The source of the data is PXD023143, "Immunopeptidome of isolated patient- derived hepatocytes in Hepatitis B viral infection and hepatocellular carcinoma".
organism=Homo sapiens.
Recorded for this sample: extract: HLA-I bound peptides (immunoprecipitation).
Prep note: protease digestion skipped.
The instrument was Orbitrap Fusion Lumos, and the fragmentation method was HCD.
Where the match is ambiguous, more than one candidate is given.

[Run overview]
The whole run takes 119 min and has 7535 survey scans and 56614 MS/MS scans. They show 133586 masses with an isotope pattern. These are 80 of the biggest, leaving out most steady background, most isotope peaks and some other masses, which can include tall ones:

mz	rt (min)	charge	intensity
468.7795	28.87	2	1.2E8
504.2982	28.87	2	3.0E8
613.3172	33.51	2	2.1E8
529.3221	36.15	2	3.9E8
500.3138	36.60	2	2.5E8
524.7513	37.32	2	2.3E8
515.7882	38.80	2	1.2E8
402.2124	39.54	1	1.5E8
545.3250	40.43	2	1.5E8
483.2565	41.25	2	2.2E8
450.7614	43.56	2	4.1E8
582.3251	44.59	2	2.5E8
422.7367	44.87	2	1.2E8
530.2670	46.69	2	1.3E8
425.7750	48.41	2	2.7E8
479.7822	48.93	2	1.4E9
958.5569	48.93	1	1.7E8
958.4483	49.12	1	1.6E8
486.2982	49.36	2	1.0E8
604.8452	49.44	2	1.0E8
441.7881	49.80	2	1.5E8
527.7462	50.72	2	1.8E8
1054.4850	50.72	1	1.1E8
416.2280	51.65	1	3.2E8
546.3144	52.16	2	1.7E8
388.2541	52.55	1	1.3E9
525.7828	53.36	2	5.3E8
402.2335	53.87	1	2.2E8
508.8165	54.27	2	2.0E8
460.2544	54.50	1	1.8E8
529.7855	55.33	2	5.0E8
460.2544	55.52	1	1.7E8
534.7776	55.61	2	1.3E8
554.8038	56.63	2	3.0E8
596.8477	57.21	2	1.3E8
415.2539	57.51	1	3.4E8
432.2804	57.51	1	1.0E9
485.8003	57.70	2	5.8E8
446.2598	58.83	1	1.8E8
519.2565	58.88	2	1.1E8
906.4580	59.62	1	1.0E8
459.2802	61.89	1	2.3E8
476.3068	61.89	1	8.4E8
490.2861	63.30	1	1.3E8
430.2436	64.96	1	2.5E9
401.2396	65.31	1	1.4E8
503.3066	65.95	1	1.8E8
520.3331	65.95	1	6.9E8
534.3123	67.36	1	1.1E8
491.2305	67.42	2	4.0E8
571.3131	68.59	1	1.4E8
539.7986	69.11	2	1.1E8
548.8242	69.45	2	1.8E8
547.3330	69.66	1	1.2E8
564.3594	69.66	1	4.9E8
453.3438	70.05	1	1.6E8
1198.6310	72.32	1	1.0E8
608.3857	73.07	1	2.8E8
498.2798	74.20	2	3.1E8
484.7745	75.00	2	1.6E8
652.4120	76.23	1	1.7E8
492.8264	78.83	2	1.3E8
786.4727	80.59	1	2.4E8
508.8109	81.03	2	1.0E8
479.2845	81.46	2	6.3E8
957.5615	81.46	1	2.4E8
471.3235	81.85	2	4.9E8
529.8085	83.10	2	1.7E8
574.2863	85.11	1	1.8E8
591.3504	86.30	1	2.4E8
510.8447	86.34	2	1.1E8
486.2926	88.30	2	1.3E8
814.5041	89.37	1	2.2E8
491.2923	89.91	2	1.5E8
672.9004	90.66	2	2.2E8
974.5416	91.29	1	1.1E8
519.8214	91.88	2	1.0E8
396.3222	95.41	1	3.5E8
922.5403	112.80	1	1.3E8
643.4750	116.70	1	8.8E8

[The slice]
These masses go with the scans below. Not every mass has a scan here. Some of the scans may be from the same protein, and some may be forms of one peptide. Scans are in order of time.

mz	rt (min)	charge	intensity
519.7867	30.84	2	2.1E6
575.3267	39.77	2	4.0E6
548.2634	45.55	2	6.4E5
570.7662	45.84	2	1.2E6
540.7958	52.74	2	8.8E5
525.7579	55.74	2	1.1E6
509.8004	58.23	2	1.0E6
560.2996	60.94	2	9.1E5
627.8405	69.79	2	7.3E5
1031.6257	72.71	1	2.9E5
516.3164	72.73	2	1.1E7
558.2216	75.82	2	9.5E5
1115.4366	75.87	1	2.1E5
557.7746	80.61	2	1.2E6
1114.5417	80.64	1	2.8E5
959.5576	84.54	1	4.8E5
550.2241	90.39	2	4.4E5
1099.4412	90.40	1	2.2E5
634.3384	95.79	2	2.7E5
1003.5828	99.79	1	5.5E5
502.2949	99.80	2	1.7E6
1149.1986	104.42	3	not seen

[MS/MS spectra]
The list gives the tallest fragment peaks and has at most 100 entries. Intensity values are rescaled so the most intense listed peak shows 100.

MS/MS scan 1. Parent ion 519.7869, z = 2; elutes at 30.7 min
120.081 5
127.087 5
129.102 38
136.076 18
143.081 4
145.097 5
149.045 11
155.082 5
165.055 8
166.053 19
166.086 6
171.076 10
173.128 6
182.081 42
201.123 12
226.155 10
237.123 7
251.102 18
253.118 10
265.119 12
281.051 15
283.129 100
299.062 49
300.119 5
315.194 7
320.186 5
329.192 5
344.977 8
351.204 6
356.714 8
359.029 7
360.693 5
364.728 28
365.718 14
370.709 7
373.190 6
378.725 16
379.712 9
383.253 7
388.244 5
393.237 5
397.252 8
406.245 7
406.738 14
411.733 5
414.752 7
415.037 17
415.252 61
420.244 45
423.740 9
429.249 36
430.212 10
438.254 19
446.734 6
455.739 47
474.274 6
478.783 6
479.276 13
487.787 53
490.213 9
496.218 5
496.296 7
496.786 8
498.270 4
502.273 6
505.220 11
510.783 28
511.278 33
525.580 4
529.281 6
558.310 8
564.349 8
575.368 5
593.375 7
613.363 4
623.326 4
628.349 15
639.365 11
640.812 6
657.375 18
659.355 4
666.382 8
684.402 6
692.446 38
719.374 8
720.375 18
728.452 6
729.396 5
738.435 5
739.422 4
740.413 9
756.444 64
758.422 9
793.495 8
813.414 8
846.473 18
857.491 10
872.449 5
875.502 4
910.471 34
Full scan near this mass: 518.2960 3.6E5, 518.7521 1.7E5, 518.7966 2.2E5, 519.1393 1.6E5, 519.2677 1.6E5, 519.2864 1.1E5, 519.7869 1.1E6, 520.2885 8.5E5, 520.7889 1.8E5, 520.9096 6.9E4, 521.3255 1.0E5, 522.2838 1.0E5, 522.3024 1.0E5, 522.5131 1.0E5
Rank 1: KPM(+15.99)GKVVTY 99%
From: Synaptic vesicle membrane protein VAT-1 homolog (VAT1, Q99536)
What each peak is: 136.076 -> immonium Y | 173.128 -> internal VT-CO | 182.081 -> y1 | 201.123 -> internal VT | 226.155 -> b2 | 265.119 -> y2-H2O | 283.129 -> y2 | 320.186 -> b6-H2O^2+ | 329.192 -> b6^2+ | 373.190 -> b3 | 378.725 -> b7^2+ | 420.244 -> b8-H2O^2+ | 423.740 -> y8-CH4SO^2+ | 429.249 -> b8^2+ | 430.212 -> b4 | 446.734 -> y8-H2O^2+ | 455.739 -> y8^2+ | 487.787 -> parent-CH4SO^2+ | 510.783 -> parent-H2O^2+ | 511.278 -> parent-NH3^2+ | 529.281 -> internal PM(+15.99)GKV | 558.310 -> b5 | 593.375 -> b6-CH4SO | 628.349 -> internal PM(+15.99)GKVV | 639.365 -> b6-H2O | 657.375 -> b6 | 666.382 -> y6 | 692.446 -> b7-CH4SO | 728.452 -> a7 | 738.435 -> b7-H2O | 739.422 -> b7-NH3 | 756.444 -> b7 | 793.495 -> b8-CH4SO | 813.414 -> y7 | 846.473 -> y8-CH4SO | 857.491 -> b8 | 910.471 -> y8

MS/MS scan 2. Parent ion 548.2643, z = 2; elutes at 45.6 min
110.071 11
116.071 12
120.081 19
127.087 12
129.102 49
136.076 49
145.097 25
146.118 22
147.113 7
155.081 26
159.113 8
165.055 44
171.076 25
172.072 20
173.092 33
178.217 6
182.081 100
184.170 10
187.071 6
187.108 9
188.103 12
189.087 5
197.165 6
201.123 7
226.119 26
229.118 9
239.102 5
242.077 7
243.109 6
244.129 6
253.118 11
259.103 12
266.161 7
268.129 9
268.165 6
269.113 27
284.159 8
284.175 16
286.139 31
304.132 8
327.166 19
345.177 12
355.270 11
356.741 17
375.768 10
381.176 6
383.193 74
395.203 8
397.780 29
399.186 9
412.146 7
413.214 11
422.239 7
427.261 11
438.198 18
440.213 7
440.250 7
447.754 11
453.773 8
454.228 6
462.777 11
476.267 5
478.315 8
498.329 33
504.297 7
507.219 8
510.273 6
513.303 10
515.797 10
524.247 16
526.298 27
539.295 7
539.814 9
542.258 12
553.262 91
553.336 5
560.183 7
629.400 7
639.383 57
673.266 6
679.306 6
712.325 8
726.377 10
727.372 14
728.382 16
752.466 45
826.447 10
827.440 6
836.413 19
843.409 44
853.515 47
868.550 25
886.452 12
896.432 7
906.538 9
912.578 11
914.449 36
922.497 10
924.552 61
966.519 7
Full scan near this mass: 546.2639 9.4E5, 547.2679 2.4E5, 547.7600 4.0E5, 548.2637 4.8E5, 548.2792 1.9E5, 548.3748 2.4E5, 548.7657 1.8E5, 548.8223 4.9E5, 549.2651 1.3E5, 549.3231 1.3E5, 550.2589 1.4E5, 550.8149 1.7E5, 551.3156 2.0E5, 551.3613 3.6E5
Rank 1: KIIEEDDAY 98%
From: Guanine nucleotide-binding protein-like 3 (GNL3, Q9BVP2)
What each peak is: 136.076 -> immonium Y | 182.081 -> y1 | 253.118 -> y2 | 355.270 -> b3 | 728.382 -> b6 | 843.409 -> b7 | 886.452 -> a8 | 896.432 -> b8-H2O | 914.449 -> b8
Further peaks fit a co-eluting peptide: ATATLIIEHK (2+, m/z 548.82): 147.113 -> y1 | 173.092 -> b2 | 244.129 -> b3 | 345.177 -> b4 | 413.214 -> y3 | 526.298 -> y4 | 639.383 -> y5 | 752.466 -> y6 | 853.515 -> y7 | 924.552 -> y8

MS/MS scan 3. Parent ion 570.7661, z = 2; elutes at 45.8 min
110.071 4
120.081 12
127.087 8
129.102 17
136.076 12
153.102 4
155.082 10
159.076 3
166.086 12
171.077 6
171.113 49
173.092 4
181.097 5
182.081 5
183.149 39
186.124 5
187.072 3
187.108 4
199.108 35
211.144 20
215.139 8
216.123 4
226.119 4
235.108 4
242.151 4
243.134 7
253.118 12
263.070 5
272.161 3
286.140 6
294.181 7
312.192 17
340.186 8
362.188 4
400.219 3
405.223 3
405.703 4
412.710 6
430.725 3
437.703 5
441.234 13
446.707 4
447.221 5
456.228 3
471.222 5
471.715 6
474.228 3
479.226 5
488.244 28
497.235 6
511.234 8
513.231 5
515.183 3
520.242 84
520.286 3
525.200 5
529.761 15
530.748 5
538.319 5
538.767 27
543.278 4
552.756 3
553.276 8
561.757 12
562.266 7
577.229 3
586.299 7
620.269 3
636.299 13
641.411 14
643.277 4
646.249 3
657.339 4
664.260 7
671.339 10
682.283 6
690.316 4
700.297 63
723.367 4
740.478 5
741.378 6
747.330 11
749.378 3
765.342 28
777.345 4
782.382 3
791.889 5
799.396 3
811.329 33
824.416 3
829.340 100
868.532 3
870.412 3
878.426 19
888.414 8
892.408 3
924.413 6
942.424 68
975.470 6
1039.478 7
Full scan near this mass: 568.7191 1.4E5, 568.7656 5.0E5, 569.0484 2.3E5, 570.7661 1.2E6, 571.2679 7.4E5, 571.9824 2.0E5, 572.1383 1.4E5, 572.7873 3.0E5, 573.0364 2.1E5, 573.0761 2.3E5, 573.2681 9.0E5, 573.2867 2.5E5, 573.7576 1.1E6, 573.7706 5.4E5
Rank 1: ITPEMAASSSF 60%
From: ATP-dependent DNA helicase Q5 (RECQL5, O94762), if the peptide is right
What each peak is: 120.081 -> immonium F | 166.086 -> y1 | 215.139 -> b2 | 235.108 -> y2-H2O | 253.118 -> y2 | 294.181 -> b3-H2O | 312.192 -> b3 | 441.234 -> b4 | 561.757 -> parent-H2O^2+ | 682.283 -> y7-H2O | 700.297 -> y7 | 811.329 -> y8-H2O | 829.340 -> y8 | 888.414 -> b9

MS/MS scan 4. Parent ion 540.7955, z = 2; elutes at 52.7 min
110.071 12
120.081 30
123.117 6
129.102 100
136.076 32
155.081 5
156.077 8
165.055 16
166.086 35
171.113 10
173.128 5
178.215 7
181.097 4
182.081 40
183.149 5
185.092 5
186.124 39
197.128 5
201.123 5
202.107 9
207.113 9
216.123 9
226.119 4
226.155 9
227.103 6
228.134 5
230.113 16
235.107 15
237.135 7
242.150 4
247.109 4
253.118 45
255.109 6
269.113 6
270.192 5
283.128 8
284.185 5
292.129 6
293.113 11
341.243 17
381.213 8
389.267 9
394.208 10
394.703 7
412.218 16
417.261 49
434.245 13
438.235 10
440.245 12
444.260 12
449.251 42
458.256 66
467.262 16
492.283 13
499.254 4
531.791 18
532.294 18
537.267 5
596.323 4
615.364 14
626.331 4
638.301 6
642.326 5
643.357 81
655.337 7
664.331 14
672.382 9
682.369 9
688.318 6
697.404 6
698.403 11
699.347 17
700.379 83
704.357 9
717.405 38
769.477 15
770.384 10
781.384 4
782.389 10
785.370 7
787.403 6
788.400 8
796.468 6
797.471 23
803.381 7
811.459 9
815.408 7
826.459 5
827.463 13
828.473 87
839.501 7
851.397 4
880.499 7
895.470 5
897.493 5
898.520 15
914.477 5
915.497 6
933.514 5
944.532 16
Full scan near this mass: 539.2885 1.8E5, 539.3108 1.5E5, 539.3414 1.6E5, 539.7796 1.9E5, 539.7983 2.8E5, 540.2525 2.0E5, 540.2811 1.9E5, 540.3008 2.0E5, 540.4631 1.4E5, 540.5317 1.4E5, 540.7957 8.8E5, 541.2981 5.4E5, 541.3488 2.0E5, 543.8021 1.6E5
Rank 1: RIFPEGKSF 99%
From: Prolyl hydroxylase EGLN3 (EGLN3, Q9H6Z9)
What each peak is: 120.081 -> immonium F | 166.086 -> y1 | 186.124 -> internal GK | 227.103 -> internal PE | 235.107 -> y2-H2O | 253.118 -> y2 | 270.192 -> b2 | 381.213 -> y3 | 389.267 -> a3 | 412.218 -> internal PEGK | 417.261 -> b3 | 438.235 -> y4 | 449.251 -> b8-H2O^2+ | 458.256 -> b8^2+ | 499.254 -> internal PEGKS | 531.791 -> parent-H2O^2+ | 532.294 -> parent-H2O^2+ iso1 | 615.364 -> a5 | 626.331 -> b5-NH3 | 643.357 -> b5 | 664.331 -> y6 | 672.382 -> a6 | 682.369 -> b6-H2O | 700.379 -> b6 | 828.473 -> b7 | 897.493 -> b8-H2O | 915.497 -> b8

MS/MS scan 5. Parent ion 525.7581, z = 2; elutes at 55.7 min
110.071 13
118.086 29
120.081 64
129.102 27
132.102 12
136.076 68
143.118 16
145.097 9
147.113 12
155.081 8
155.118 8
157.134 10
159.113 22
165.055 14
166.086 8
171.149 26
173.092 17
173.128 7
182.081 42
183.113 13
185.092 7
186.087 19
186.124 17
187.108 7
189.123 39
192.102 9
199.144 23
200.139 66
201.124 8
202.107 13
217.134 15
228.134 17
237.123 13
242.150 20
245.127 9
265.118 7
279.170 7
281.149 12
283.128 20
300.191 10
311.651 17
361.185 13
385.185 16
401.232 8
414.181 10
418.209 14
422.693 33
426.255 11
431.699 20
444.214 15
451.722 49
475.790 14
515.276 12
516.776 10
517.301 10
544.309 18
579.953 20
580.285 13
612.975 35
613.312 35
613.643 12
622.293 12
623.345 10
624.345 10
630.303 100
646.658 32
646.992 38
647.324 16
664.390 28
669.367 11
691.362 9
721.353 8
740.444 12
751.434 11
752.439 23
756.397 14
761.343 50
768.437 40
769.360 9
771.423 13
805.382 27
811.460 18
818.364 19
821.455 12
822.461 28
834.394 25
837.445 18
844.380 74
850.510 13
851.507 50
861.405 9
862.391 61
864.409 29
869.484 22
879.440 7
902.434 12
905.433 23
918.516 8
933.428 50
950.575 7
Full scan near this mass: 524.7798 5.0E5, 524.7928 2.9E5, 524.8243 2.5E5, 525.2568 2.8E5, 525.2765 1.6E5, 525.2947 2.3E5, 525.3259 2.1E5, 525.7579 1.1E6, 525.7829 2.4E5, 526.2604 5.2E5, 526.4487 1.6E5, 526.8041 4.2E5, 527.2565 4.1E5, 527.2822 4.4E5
Rank 1: RLMNDMTAV 95%
From: Heat shock protein 105 kDa (HSPH1, Q92598)
What each peak is: 118.086 -> y1 | 189.123 -> y2 | 401.232 -> b3 | 422.693 -> b7-H2O^2+ | 431.699 -> b7^2+ | 515.276 -> b4 | 630.303 -> b5 | 761.343 -> b6 | 834.394 -> a7 | 844.380 -> b7-H2O | 862.391 -> b7 | 905.433 -> a8 | 933.428 -> b8
Further peaks fit a co-eluting peptide: FPSSNVHVY (2+, m/z 525.26): 182.081 -> y1 | 245.127 -> b2 | 281.149 -> y2 | 418.209 -> y3 | 769.360 -> b7 | 805.382 -> y7 | 902.434 -> y8

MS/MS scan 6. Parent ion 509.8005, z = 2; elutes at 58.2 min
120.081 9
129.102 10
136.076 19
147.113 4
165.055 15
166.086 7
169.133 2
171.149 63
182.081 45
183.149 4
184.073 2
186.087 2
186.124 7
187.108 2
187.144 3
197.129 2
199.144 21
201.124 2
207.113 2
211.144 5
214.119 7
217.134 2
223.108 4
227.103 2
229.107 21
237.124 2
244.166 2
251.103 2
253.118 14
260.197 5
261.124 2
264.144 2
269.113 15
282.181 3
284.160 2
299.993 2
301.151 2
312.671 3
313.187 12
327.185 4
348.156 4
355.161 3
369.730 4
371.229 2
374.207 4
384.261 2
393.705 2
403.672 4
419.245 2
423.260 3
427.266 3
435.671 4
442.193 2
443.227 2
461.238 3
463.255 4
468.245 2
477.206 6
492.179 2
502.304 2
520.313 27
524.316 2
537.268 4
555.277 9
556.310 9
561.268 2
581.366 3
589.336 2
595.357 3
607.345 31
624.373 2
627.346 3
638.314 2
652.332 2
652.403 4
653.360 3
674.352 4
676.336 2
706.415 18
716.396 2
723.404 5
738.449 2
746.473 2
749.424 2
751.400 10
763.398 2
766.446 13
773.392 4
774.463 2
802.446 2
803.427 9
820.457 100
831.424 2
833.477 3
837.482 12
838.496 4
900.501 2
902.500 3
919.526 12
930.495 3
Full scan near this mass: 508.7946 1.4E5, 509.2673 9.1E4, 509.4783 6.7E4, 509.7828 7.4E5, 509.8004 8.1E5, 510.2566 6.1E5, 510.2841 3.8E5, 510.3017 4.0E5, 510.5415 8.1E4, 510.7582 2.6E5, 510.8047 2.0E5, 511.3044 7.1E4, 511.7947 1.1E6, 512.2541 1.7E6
Rank 1: VVNVSPYLK 99%
From: Protein HID1 (HID1, Q8IV36)
What each peak is: 129.102 -> y1-H2O | 136.076 -> immonium Y | 147.113 -> y1 | 171.149 -> a2 | 186.124 -> internal VN-CO | 187.108 -> internal VS | 199.144 -> b2 | 214.119 -> internal VN | 260.197 -> y2 | 261.124 -> internal PY | 284.160 -> internal VSP | 301.151 -> internal NVS | 313.187 -> b3 | 348.156 -> internal SPY | 374.207 -> internal PYL | 423.260 -> y3 | 461.238 -> internal SPYL | 502.304 -> y4-H2O | 520.313 -> y4 | 589.336 -> y5-H2O | 607.345 -> y5 | 706.415 -> y6 | 802.446 -> y7-H2O | 803.427 -> y7-NH3 | 820.457 -> y7 | 902.500 -> y8-NH3 | 919.526 -> y8

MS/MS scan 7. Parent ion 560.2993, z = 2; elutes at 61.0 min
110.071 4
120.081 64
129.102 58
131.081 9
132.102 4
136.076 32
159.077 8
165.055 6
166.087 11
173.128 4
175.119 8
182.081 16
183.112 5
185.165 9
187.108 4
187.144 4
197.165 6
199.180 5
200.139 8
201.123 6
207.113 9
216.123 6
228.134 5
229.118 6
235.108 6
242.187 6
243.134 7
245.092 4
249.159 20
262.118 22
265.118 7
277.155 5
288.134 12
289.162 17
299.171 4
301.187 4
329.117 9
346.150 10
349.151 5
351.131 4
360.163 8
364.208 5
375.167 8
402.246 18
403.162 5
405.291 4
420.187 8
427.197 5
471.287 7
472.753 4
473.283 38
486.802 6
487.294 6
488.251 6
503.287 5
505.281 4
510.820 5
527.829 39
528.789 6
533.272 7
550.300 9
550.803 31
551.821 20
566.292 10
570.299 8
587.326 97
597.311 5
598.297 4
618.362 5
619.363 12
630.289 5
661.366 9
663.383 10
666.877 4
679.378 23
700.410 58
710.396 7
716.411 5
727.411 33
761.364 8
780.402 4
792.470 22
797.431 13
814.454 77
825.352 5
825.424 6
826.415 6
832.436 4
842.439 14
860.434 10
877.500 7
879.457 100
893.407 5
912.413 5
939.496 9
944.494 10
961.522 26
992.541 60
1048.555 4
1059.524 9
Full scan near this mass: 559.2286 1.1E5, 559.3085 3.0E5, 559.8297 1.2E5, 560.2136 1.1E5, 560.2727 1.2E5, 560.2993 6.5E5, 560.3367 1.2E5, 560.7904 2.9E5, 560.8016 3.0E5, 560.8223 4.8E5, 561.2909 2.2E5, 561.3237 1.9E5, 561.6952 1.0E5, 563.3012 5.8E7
Rank 1: ASFNLNAINR 99%
From: Fructose-bisphosphate aldolase C (ALDOC, P09972)
What each peak is: 120.081 -> immonium F | 131.081 -> a2 | 159.077 -> b2 | 175.119 -> y1 | 288.134 -> b3-H2O | 289.162 -> y2 | 299.171 -> internal LNA | 349.151 -> internal SFN | 402.246 -> y3 | 403.162 -> b4-NH3 | 420.187 -> b4 | 472.753 -> y8-NH3^2+ | 473.283 -> y4 | 505.281 -> a5 | 533.272 -> b5 | 570.299 -> y5-NH3 | 587.326 -> y5 | 630.289 -> b6-NH3 | 700.410 -> y6 | 797.431 -> y7-NH3 | 814.454 -> y7 | 944.494 -> y8-NH3 | 961.522 -> y8 | 1048.555 -> y9
Further peaks fit a co-eluting peptide: KLSEIVREF (2+, m/z 560.82): 166.087 -> y1 | 242.187 -> b2 | 550.300 -> y4 | 663.383 -> y5 | 879.457 -> y7 | 992.541 -> y8

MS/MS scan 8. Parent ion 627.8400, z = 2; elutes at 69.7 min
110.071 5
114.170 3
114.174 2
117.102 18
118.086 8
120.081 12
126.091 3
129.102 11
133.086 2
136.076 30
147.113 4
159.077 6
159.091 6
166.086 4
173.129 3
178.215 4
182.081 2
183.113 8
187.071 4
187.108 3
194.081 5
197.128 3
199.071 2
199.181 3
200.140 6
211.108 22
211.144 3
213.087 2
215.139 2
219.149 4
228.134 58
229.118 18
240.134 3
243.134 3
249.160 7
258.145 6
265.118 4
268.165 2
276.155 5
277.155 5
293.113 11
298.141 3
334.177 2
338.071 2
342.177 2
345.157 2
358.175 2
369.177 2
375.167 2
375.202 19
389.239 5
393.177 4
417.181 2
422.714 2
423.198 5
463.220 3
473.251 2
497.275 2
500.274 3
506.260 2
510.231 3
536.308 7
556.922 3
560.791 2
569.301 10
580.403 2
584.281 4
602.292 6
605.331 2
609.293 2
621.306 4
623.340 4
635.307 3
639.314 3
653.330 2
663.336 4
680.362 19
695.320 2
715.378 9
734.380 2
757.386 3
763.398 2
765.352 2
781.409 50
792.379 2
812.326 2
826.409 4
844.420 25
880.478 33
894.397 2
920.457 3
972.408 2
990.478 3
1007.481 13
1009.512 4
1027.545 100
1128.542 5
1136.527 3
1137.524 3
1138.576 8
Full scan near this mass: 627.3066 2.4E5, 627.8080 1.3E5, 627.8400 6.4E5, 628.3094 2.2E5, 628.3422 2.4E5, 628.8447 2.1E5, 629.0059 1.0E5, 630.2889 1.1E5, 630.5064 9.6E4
Rank 1: VQFVTGSFIEK 99%
From: Ras-related protein Rap-2b (RAP2B, P61225)
What each peak is: 120.081 -> immonium F | 129.102 -> y1-H2O | 147.113 -> y1 | 159.077 -> internal TG | 200.140 -> a2 | 211.108 -> b2-NH3 | 215.139 -> internal IE-CO | 228.134 -> b2 | 243.134 -> internal IE | 258.145 -> y2-H2O | 276.155 -> y2 | 358.175 -> b3-NH3 | 375.202 -> b3 | 389.239 -> y3 | 393.177 -> internal TGSF | 536.308 -> y4 | 569.301 -> y10-H2O^2+ | 605.331 -> y5-H2O | 623.340 -> y5 | 663.336 -> y6-NH3 | 680.362 -> y6 | 763.398 -> y7-H2O | 781.409 -> y7 | 880.478 -> y8 | 1027.545 -> y9 | 1138.576 -> y10-NH3

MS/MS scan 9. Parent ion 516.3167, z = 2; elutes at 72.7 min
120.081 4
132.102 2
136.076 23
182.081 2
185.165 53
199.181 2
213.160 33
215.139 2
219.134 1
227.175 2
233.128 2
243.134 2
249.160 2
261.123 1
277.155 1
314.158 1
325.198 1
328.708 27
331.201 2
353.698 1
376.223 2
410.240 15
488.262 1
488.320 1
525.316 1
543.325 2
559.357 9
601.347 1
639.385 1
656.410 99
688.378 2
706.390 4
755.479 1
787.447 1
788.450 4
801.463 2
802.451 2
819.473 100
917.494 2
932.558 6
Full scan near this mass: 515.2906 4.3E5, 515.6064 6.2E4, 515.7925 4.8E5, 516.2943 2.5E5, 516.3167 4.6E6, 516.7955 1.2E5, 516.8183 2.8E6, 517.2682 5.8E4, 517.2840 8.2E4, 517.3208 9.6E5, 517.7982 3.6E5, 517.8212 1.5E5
Rank 1: VIYPARISL 99%
From: DnaJ homolog subfamily B member 1 (DNAJB1, P25685)
What each peak is: 132.102 -> y1 | 136.076 -> immonium Y | 185.165 -> a2 | 213.160 -> b2 | 219.134 -> y2 | 233.128 -> internal YP-CO | 249.160 -> internal IY-CO | 261.123 -> internal YP | 277.155 -> internal IY | 325.198 -> internal PAR | 328.708 -> y6^2+ | 376.223 -> b3 | 410.240 -> y7^2+ | 488.262 -> internal YPAR | 488.320 -> y4 | 525.316 -> internal PARIS | 559.357 -> y5 | 639.385 -> y6-NH3 | 656.410 -> y6 | 801.463 -> y7-H2O | 802.451 -> y7-NH3 | 819.473 -> y7 | 932.558 -> y8

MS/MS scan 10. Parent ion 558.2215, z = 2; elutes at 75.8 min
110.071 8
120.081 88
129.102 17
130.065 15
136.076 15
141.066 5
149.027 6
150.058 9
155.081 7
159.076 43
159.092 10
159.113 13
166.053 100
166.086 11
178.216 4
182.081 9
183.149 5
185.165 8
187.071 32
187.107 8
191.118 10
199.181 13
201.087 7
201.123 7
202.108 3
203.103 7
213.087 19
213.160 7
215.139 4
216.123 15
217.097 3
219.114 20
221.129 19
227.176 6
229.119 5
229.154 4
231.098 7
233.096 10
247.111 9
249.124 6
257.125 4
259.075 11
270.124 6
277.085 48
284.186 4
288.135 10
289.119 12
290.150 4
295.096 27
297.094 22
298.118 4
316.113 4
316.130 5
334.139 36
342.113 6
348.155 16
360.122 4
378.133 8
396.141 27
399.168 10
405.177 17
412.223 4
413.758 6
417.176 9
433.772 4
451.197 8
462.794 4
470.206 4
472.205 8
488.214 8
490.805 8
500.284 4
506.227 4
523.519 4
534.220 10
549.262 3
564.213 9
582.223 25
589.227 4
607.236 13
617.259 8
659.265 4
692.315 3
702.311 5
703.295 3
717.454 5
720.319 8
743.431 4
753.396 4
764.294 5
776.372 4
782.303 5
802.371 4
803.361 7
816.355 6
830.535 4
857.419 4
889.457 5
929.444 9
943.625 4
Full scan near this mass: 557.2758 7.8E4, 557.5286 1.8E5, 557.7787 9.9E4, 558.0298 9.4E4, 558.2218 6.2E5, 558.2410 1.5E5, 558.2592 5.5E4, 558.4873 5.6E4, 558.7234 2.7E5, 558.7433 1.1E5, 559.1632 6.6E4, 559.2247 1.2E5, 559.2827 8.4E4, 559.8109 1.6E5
Rank 1: DAFAEWTEM(+15.99) 99%
From: Protein wntless homolog (WLS, Q5T9L3)
What each peak is: 120.081 -> immonium F | 159.076 -> a2 | 159.092 -> immonium W | 166.053 -> y1 | 187.071 -> b2 | 191.118 -> internal AF-CO | 201.087 -> internal AE | 219.114 -> internal AF | 231.098 -> y2-CH4SO | 270.124 -> internal WT-H2O | 277.085 -> y2-H2O | 288.135 -> internal WT | 290.150 -> internal AFA | 295.096 -> y2 | 316.130 -> b3-H2O | 334.139 -> b3 | 348.155 -> internal FAE | 378.133 -> y3-H2O | 396.141 -> y3 | 399.168 -> internal EWT-H2O | 405.177 -> b4 | 417.176 -> internal EWT | 488.214 -> internal AEWT | 506.227 -> a5 | 534.220 -> b5 | 564.213 -> y4-H2O | 582.223 -> y4 | 764.294 -> y6-H2O | 782.303 -> y6

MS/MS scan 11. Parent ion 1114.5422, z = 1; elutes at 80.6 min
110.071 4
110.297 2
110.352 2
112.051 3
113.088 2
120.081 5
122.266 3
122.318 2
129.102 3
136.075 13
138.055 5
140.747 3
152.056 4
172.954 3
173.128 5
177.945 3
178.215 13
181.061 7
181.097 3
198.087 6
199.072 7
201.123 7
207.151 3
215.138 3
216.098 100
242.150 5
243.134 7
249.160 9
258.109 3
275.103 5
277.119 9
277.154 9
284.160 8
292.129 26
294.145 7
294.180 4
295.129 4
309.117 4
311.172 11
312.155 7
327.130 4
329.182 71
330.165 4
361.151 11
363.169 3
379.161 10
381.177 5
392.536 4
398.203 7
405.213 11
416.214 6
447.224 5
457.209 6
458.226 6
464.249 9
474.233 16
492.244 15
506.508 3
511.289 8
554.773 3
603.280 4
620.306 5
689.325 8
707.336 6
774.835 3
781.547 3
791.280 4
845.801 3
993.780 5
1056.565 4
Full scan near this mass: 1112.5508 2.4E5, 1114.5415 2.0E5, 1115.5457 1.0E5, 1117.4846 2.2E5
Rank 1: SQIYQSIEF 99%
From: Eukaryotic translation initiation factor 3 subunit A (EIF3A, Q14152)
What each peak is: 120.081 -> immonium F | 136.075 -> immonium Y | 173.128 -> internal SI-CO | 201.123 -> internal SI | 215.138 -> internal IE-CO | 216.098 -> b2 | 242.150 -> internal QI | 243.134 -> internal IE | 249.160 -> internal IY-CO | 277.119 -> y2-H2O | 277.154 -> internal IY | 292.129 -> internal YQ | 295.129 -> y2 | 312.155 -> internal SIE-H2O | 329.182 -> b3 | 330.165 -> internal SIE | 361.151 -> internal YQS-H2O | 379.161 -> internal YQS | 405.213 -> internal QIY | 458.226 -> internal QSIE | 464.249 -> a4 | 474.233 -> b4-H2O | 492.244 -> b4 | 603.280 -> b5-NH3 | 620.306 -> b5 | 689.325 -> b6-H2O | 707.336 -> b6

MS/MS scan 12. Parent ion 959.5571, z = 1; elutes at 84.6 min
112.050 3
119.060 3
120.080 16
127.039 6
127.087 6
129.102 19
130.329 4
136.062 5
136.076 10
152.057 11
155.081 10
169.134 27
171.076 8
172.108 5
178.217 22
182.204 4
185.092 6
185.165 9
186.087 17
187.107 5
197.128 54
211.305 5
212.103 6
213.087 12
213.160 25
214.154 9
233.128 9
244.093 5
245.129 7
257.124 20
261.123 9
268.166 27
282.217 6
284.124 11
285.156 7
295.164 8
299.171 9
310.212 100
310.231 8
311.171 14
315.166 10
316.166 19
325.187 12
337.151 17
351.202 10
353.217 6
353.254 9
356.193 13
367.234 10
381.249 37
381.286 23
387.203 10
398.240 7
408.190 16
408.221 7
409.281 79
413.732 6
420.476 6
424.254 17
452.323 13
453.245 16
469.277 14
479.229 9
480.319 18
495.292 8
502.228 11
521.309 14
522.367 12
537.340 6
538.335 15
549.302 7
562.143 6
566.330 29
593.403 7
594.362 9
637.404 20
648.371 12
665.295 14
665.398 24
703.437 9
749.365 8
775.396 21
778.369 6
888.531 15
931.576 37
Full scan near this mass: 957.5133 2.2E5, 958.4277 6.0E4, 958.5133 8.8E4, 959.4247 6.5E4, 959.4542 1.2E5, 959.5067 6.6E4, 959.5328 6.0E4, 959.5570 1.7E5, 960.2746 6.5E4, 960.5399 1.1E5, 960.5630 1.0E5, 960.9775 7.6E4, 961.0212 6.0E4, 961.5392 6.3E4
Rank 1: GQAPVLVIY 90%
From: Immunoglobulin lambda variable 3-27 (IGLV3-27, P01718) (or a close relative)
What each peak is: 136.076 -> immonium Y | 186.087 -> b2 | 257.124 -> b3 | 295.164 -> y2 | 337.151 -> b4-NH3 | 453.245 -> b5 | 538.335 -> a6 | 549.302 -> b6-NH3 | 566.330 -> b6 | 637.404 -> a7 | 648.371 -> b7-NH3 | 665.398 -> b7 | 703.437 -> y6

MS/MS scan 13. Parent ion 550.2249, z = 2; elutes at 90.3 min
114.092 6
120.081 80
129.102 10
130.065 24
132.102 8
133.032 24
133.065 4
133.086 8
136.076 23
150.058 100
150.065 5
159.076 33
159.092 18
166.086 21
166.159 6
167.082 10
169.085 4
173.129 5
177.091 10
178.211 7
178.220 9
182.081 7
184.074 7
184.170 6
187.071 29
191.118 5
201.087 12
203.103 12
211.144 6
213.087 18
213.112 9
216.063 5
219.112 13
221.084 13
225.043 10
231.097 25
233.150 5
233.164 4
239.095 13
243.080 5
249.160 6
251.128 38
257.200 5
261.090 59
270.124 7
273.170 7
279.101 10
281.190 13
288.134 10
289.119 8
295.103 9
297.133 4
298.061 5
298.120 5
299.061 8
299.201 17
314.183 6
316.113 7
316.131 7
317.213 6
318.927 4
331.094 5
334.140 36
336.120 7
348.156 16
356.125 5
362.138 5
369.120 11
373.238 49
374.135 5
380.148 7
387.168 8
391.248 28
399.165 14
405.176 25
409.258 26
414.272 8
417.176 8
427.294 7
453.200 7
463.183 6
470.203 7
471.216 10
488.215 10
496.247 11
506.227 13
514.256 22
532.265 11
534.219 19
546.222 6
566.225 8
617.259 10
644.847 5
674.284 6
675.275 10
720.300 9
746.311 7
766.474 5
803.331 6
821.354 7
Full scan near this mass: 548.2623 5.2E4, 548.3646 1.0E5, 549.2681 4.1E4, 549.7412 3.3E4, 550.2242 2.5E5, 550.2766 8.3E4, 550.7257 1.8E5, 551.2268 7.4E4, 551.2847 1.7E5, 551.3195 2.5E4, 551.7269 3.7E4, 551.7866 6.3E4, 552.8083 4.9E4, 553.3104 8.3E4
Relative to scan 10, this peptide measures about 15.99 Da lighter. Recurring here: that scan's b2, b3, b4 and b5. Shifted by that mass: that scan's y1 to 150.058, y2 to 279.101, y3 to 380.148, y4 to 566.225.
Rank 1: DAFAEWTEM 99%
From: Protein wntless homolog (WLS, Q5T9L3)
What each peak is: 120.081 -> immonium F | 150.058 -> y1 | 159.076 -> a2 | 159.092 -> immonium W | 187.071 -> b2 | 261.090 -> y2-H2O | 279.101 -> y2 | 316.131 -> b3-H2O | 334.140 -> b3 | 348.156 -> internal FAE | 362.138 -> y3-H2O | 380.148 -> y3 | 387.168 -> b4-H2O | 399.165 -> internal EWT-H2O | 405.176 -> b4 | 417.176 -> internal EWT | 488.215 -> internal AEWT | 506.227 -> a5 | 534.219 -> b5 | 546.222 -> internal EWTE | 566.225 -> y4 | 720.300 -> b6 | 803.331 -> b7-H2O | 821.354 -> b7

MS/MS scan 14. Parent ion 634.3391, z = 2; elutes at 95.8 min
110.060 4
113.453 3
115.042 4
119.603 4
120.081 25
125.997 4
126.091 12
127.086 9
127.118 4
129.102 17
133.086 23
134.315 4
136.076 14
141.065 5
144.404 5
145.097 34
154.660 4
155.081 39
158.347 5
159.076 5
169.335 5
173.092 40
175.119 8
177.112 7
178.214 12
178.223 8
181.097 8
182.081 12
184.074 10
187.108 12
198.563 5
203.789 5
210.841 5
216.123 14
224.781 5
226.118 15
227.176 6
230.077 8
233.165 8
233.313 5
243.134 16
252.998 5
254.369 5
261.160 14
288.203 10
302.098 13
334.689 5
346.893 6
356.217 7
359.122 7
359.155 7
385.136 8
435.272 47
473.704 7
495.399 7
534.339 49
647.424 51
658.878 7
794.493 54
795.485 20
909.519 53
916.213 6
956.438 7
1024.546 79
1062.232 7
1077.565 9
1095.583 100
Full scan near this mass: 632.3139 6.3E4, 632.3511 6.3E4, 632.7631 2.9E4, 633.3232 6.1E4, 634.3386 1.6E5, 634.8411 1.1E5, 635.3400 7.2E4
Rank 1: ATADDFLVFLR 99%
From: Uridine diphosphate glucose pyrophosphatase NUDT22 (NUDT22, Q9BRQ3)
What each peak is: 120.081 -> immonium F | 145.097 -> a2 | 155.081 -> b2-H2O | 173.092 -> b2 | 175.119 -> y1 | 226.118 -> b3-H2O | 233.165 -> internal FL-CO | 261.160 -> internal FL | 288.203 -> y2 | 302.098 -> internal ADD | 359.155 -> b4 | 435.272 -> y3 | 534.339 -> y4 | 647.424 -> y5 | 794.493 -> y6 | 909.519 -> y7 | 1024.546 -> y8 | 1077.565 -> y9-H2O | 1095.583 -> y9

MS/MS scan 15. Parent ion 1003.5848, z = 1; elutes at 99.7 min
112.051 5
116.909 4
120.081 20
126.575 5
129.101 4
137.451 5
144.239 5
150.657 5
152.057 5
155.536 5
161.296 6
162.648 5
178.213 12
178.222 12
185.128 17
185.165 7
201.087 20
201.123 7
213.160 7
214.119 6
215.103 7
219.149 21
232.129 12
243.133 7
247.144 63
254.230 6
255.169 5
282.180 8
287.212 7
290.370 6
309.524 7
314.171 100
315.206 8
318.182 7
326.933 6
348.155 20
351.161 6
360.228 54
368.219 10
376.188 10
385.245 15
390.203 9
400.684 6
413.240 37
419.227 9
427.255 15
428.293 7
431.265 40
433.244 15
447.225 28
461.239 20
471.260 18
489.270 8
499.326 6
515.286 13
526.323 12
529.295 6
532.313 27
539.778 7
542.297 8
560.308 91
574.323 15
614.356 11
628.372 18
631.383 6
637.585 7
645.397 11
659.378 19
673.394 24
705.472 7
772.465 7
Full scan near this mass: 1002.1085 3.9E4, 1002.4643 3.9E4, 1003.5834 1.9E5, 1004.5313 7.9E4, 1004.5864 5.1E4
Rank 1: FVIAELVNV 99%
From: General transcription factor IIH subunit 5 (GTF2H5, Q6ZYL4)
What each peak is: 120.081 -> immonium F | 214.119 -> y2-H2O | 219.149 -> a2 | 232.129 -> y2 | 247.144 -> b2 | 314.171 -> internal IAE | 360.228 -> b3 | 413.240 -> internal VIAE | 427.255 -> y4-NH3 | 431.265 -> b4 | 532.313 -> a5 | 542.297 -> b5-H2O | 560.308 -> b5 | 645.397 -> a6 | 673.394 -> b6 | 772.465 -> b7

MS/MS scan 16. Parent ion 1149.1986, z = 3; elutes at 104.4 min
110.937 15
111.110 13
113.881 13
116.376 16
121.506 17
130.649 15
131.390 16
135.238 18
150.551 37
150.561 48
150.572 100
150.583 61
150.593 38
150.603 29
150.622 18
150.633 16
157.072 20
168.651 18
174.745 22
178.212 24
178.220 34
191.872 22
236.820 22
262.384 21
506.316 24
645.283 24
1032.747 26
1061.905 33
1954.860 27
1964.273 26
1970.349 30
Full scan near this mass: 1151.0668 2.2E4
Rank 1: unknown

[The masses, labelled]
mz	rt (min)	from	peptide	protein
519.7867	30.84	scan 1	KPM(+15.99)GKVVTY	VAT1
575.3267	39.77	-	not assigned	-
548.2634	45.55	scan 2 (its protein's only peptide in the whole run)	KIIEEDDAY	GNL3 (rests on one peptide)
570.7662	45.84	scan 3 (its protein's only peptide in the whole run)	ITPEMAASSSF (uncertain)	RECQL5, if the peptide is right (rests on one peptide)
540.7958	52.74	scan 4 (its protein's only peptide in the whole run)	RIFPEGKSF	EGLN3 (rests on one peptide)
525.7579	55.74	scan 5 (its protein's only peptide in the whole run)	RLMNDMTAV	HSPH1 (rests on one peptide)
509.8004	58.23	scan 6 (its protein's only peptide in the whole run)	VVNVSPYLK	HID1 (rests on one peptide)
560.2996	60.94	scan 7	ASFNLNAINR	ALDOC
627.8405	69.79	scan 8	VQFVTGSFIEK	RAP2B
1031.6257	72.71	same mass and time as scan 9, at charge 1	VIYPARISL	DNAJB1
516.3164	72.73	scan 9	VIYPARISL	DNAJB1
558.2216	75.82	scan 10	DAFAEWTEM(+15.99)	WLS
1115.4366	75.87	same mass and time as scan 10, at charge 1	DAFAEWTEM(+15.99)	WLS
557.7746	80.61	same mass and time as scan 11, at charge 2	SQIYQSIEF	EIF3A
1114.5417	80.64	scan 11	SQIYQSIEF	EIF3A
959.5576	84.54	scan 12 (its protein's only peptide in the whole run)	GQAPVLVIY	IGLV3-27 (or a close relative) (rests on one peptide)
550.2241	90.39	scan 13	DAFAEWTEM	WLS
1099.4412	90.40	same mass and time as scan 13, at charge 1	DAFAEWTEM	WLS
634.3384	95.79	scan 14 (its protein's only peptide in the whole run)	ATADDFLVFLR	NUDT22 (rests on one peptide)
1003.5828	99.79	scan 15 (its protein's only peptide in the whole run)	FVIAELVNV	GTF2H5 (rests on one peptide)
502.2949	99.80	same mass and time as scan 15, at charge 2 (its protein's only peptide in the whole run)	FVIAELVNV	GTF2H5 (rests on one peptide)
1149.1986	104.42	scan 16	not assigned	-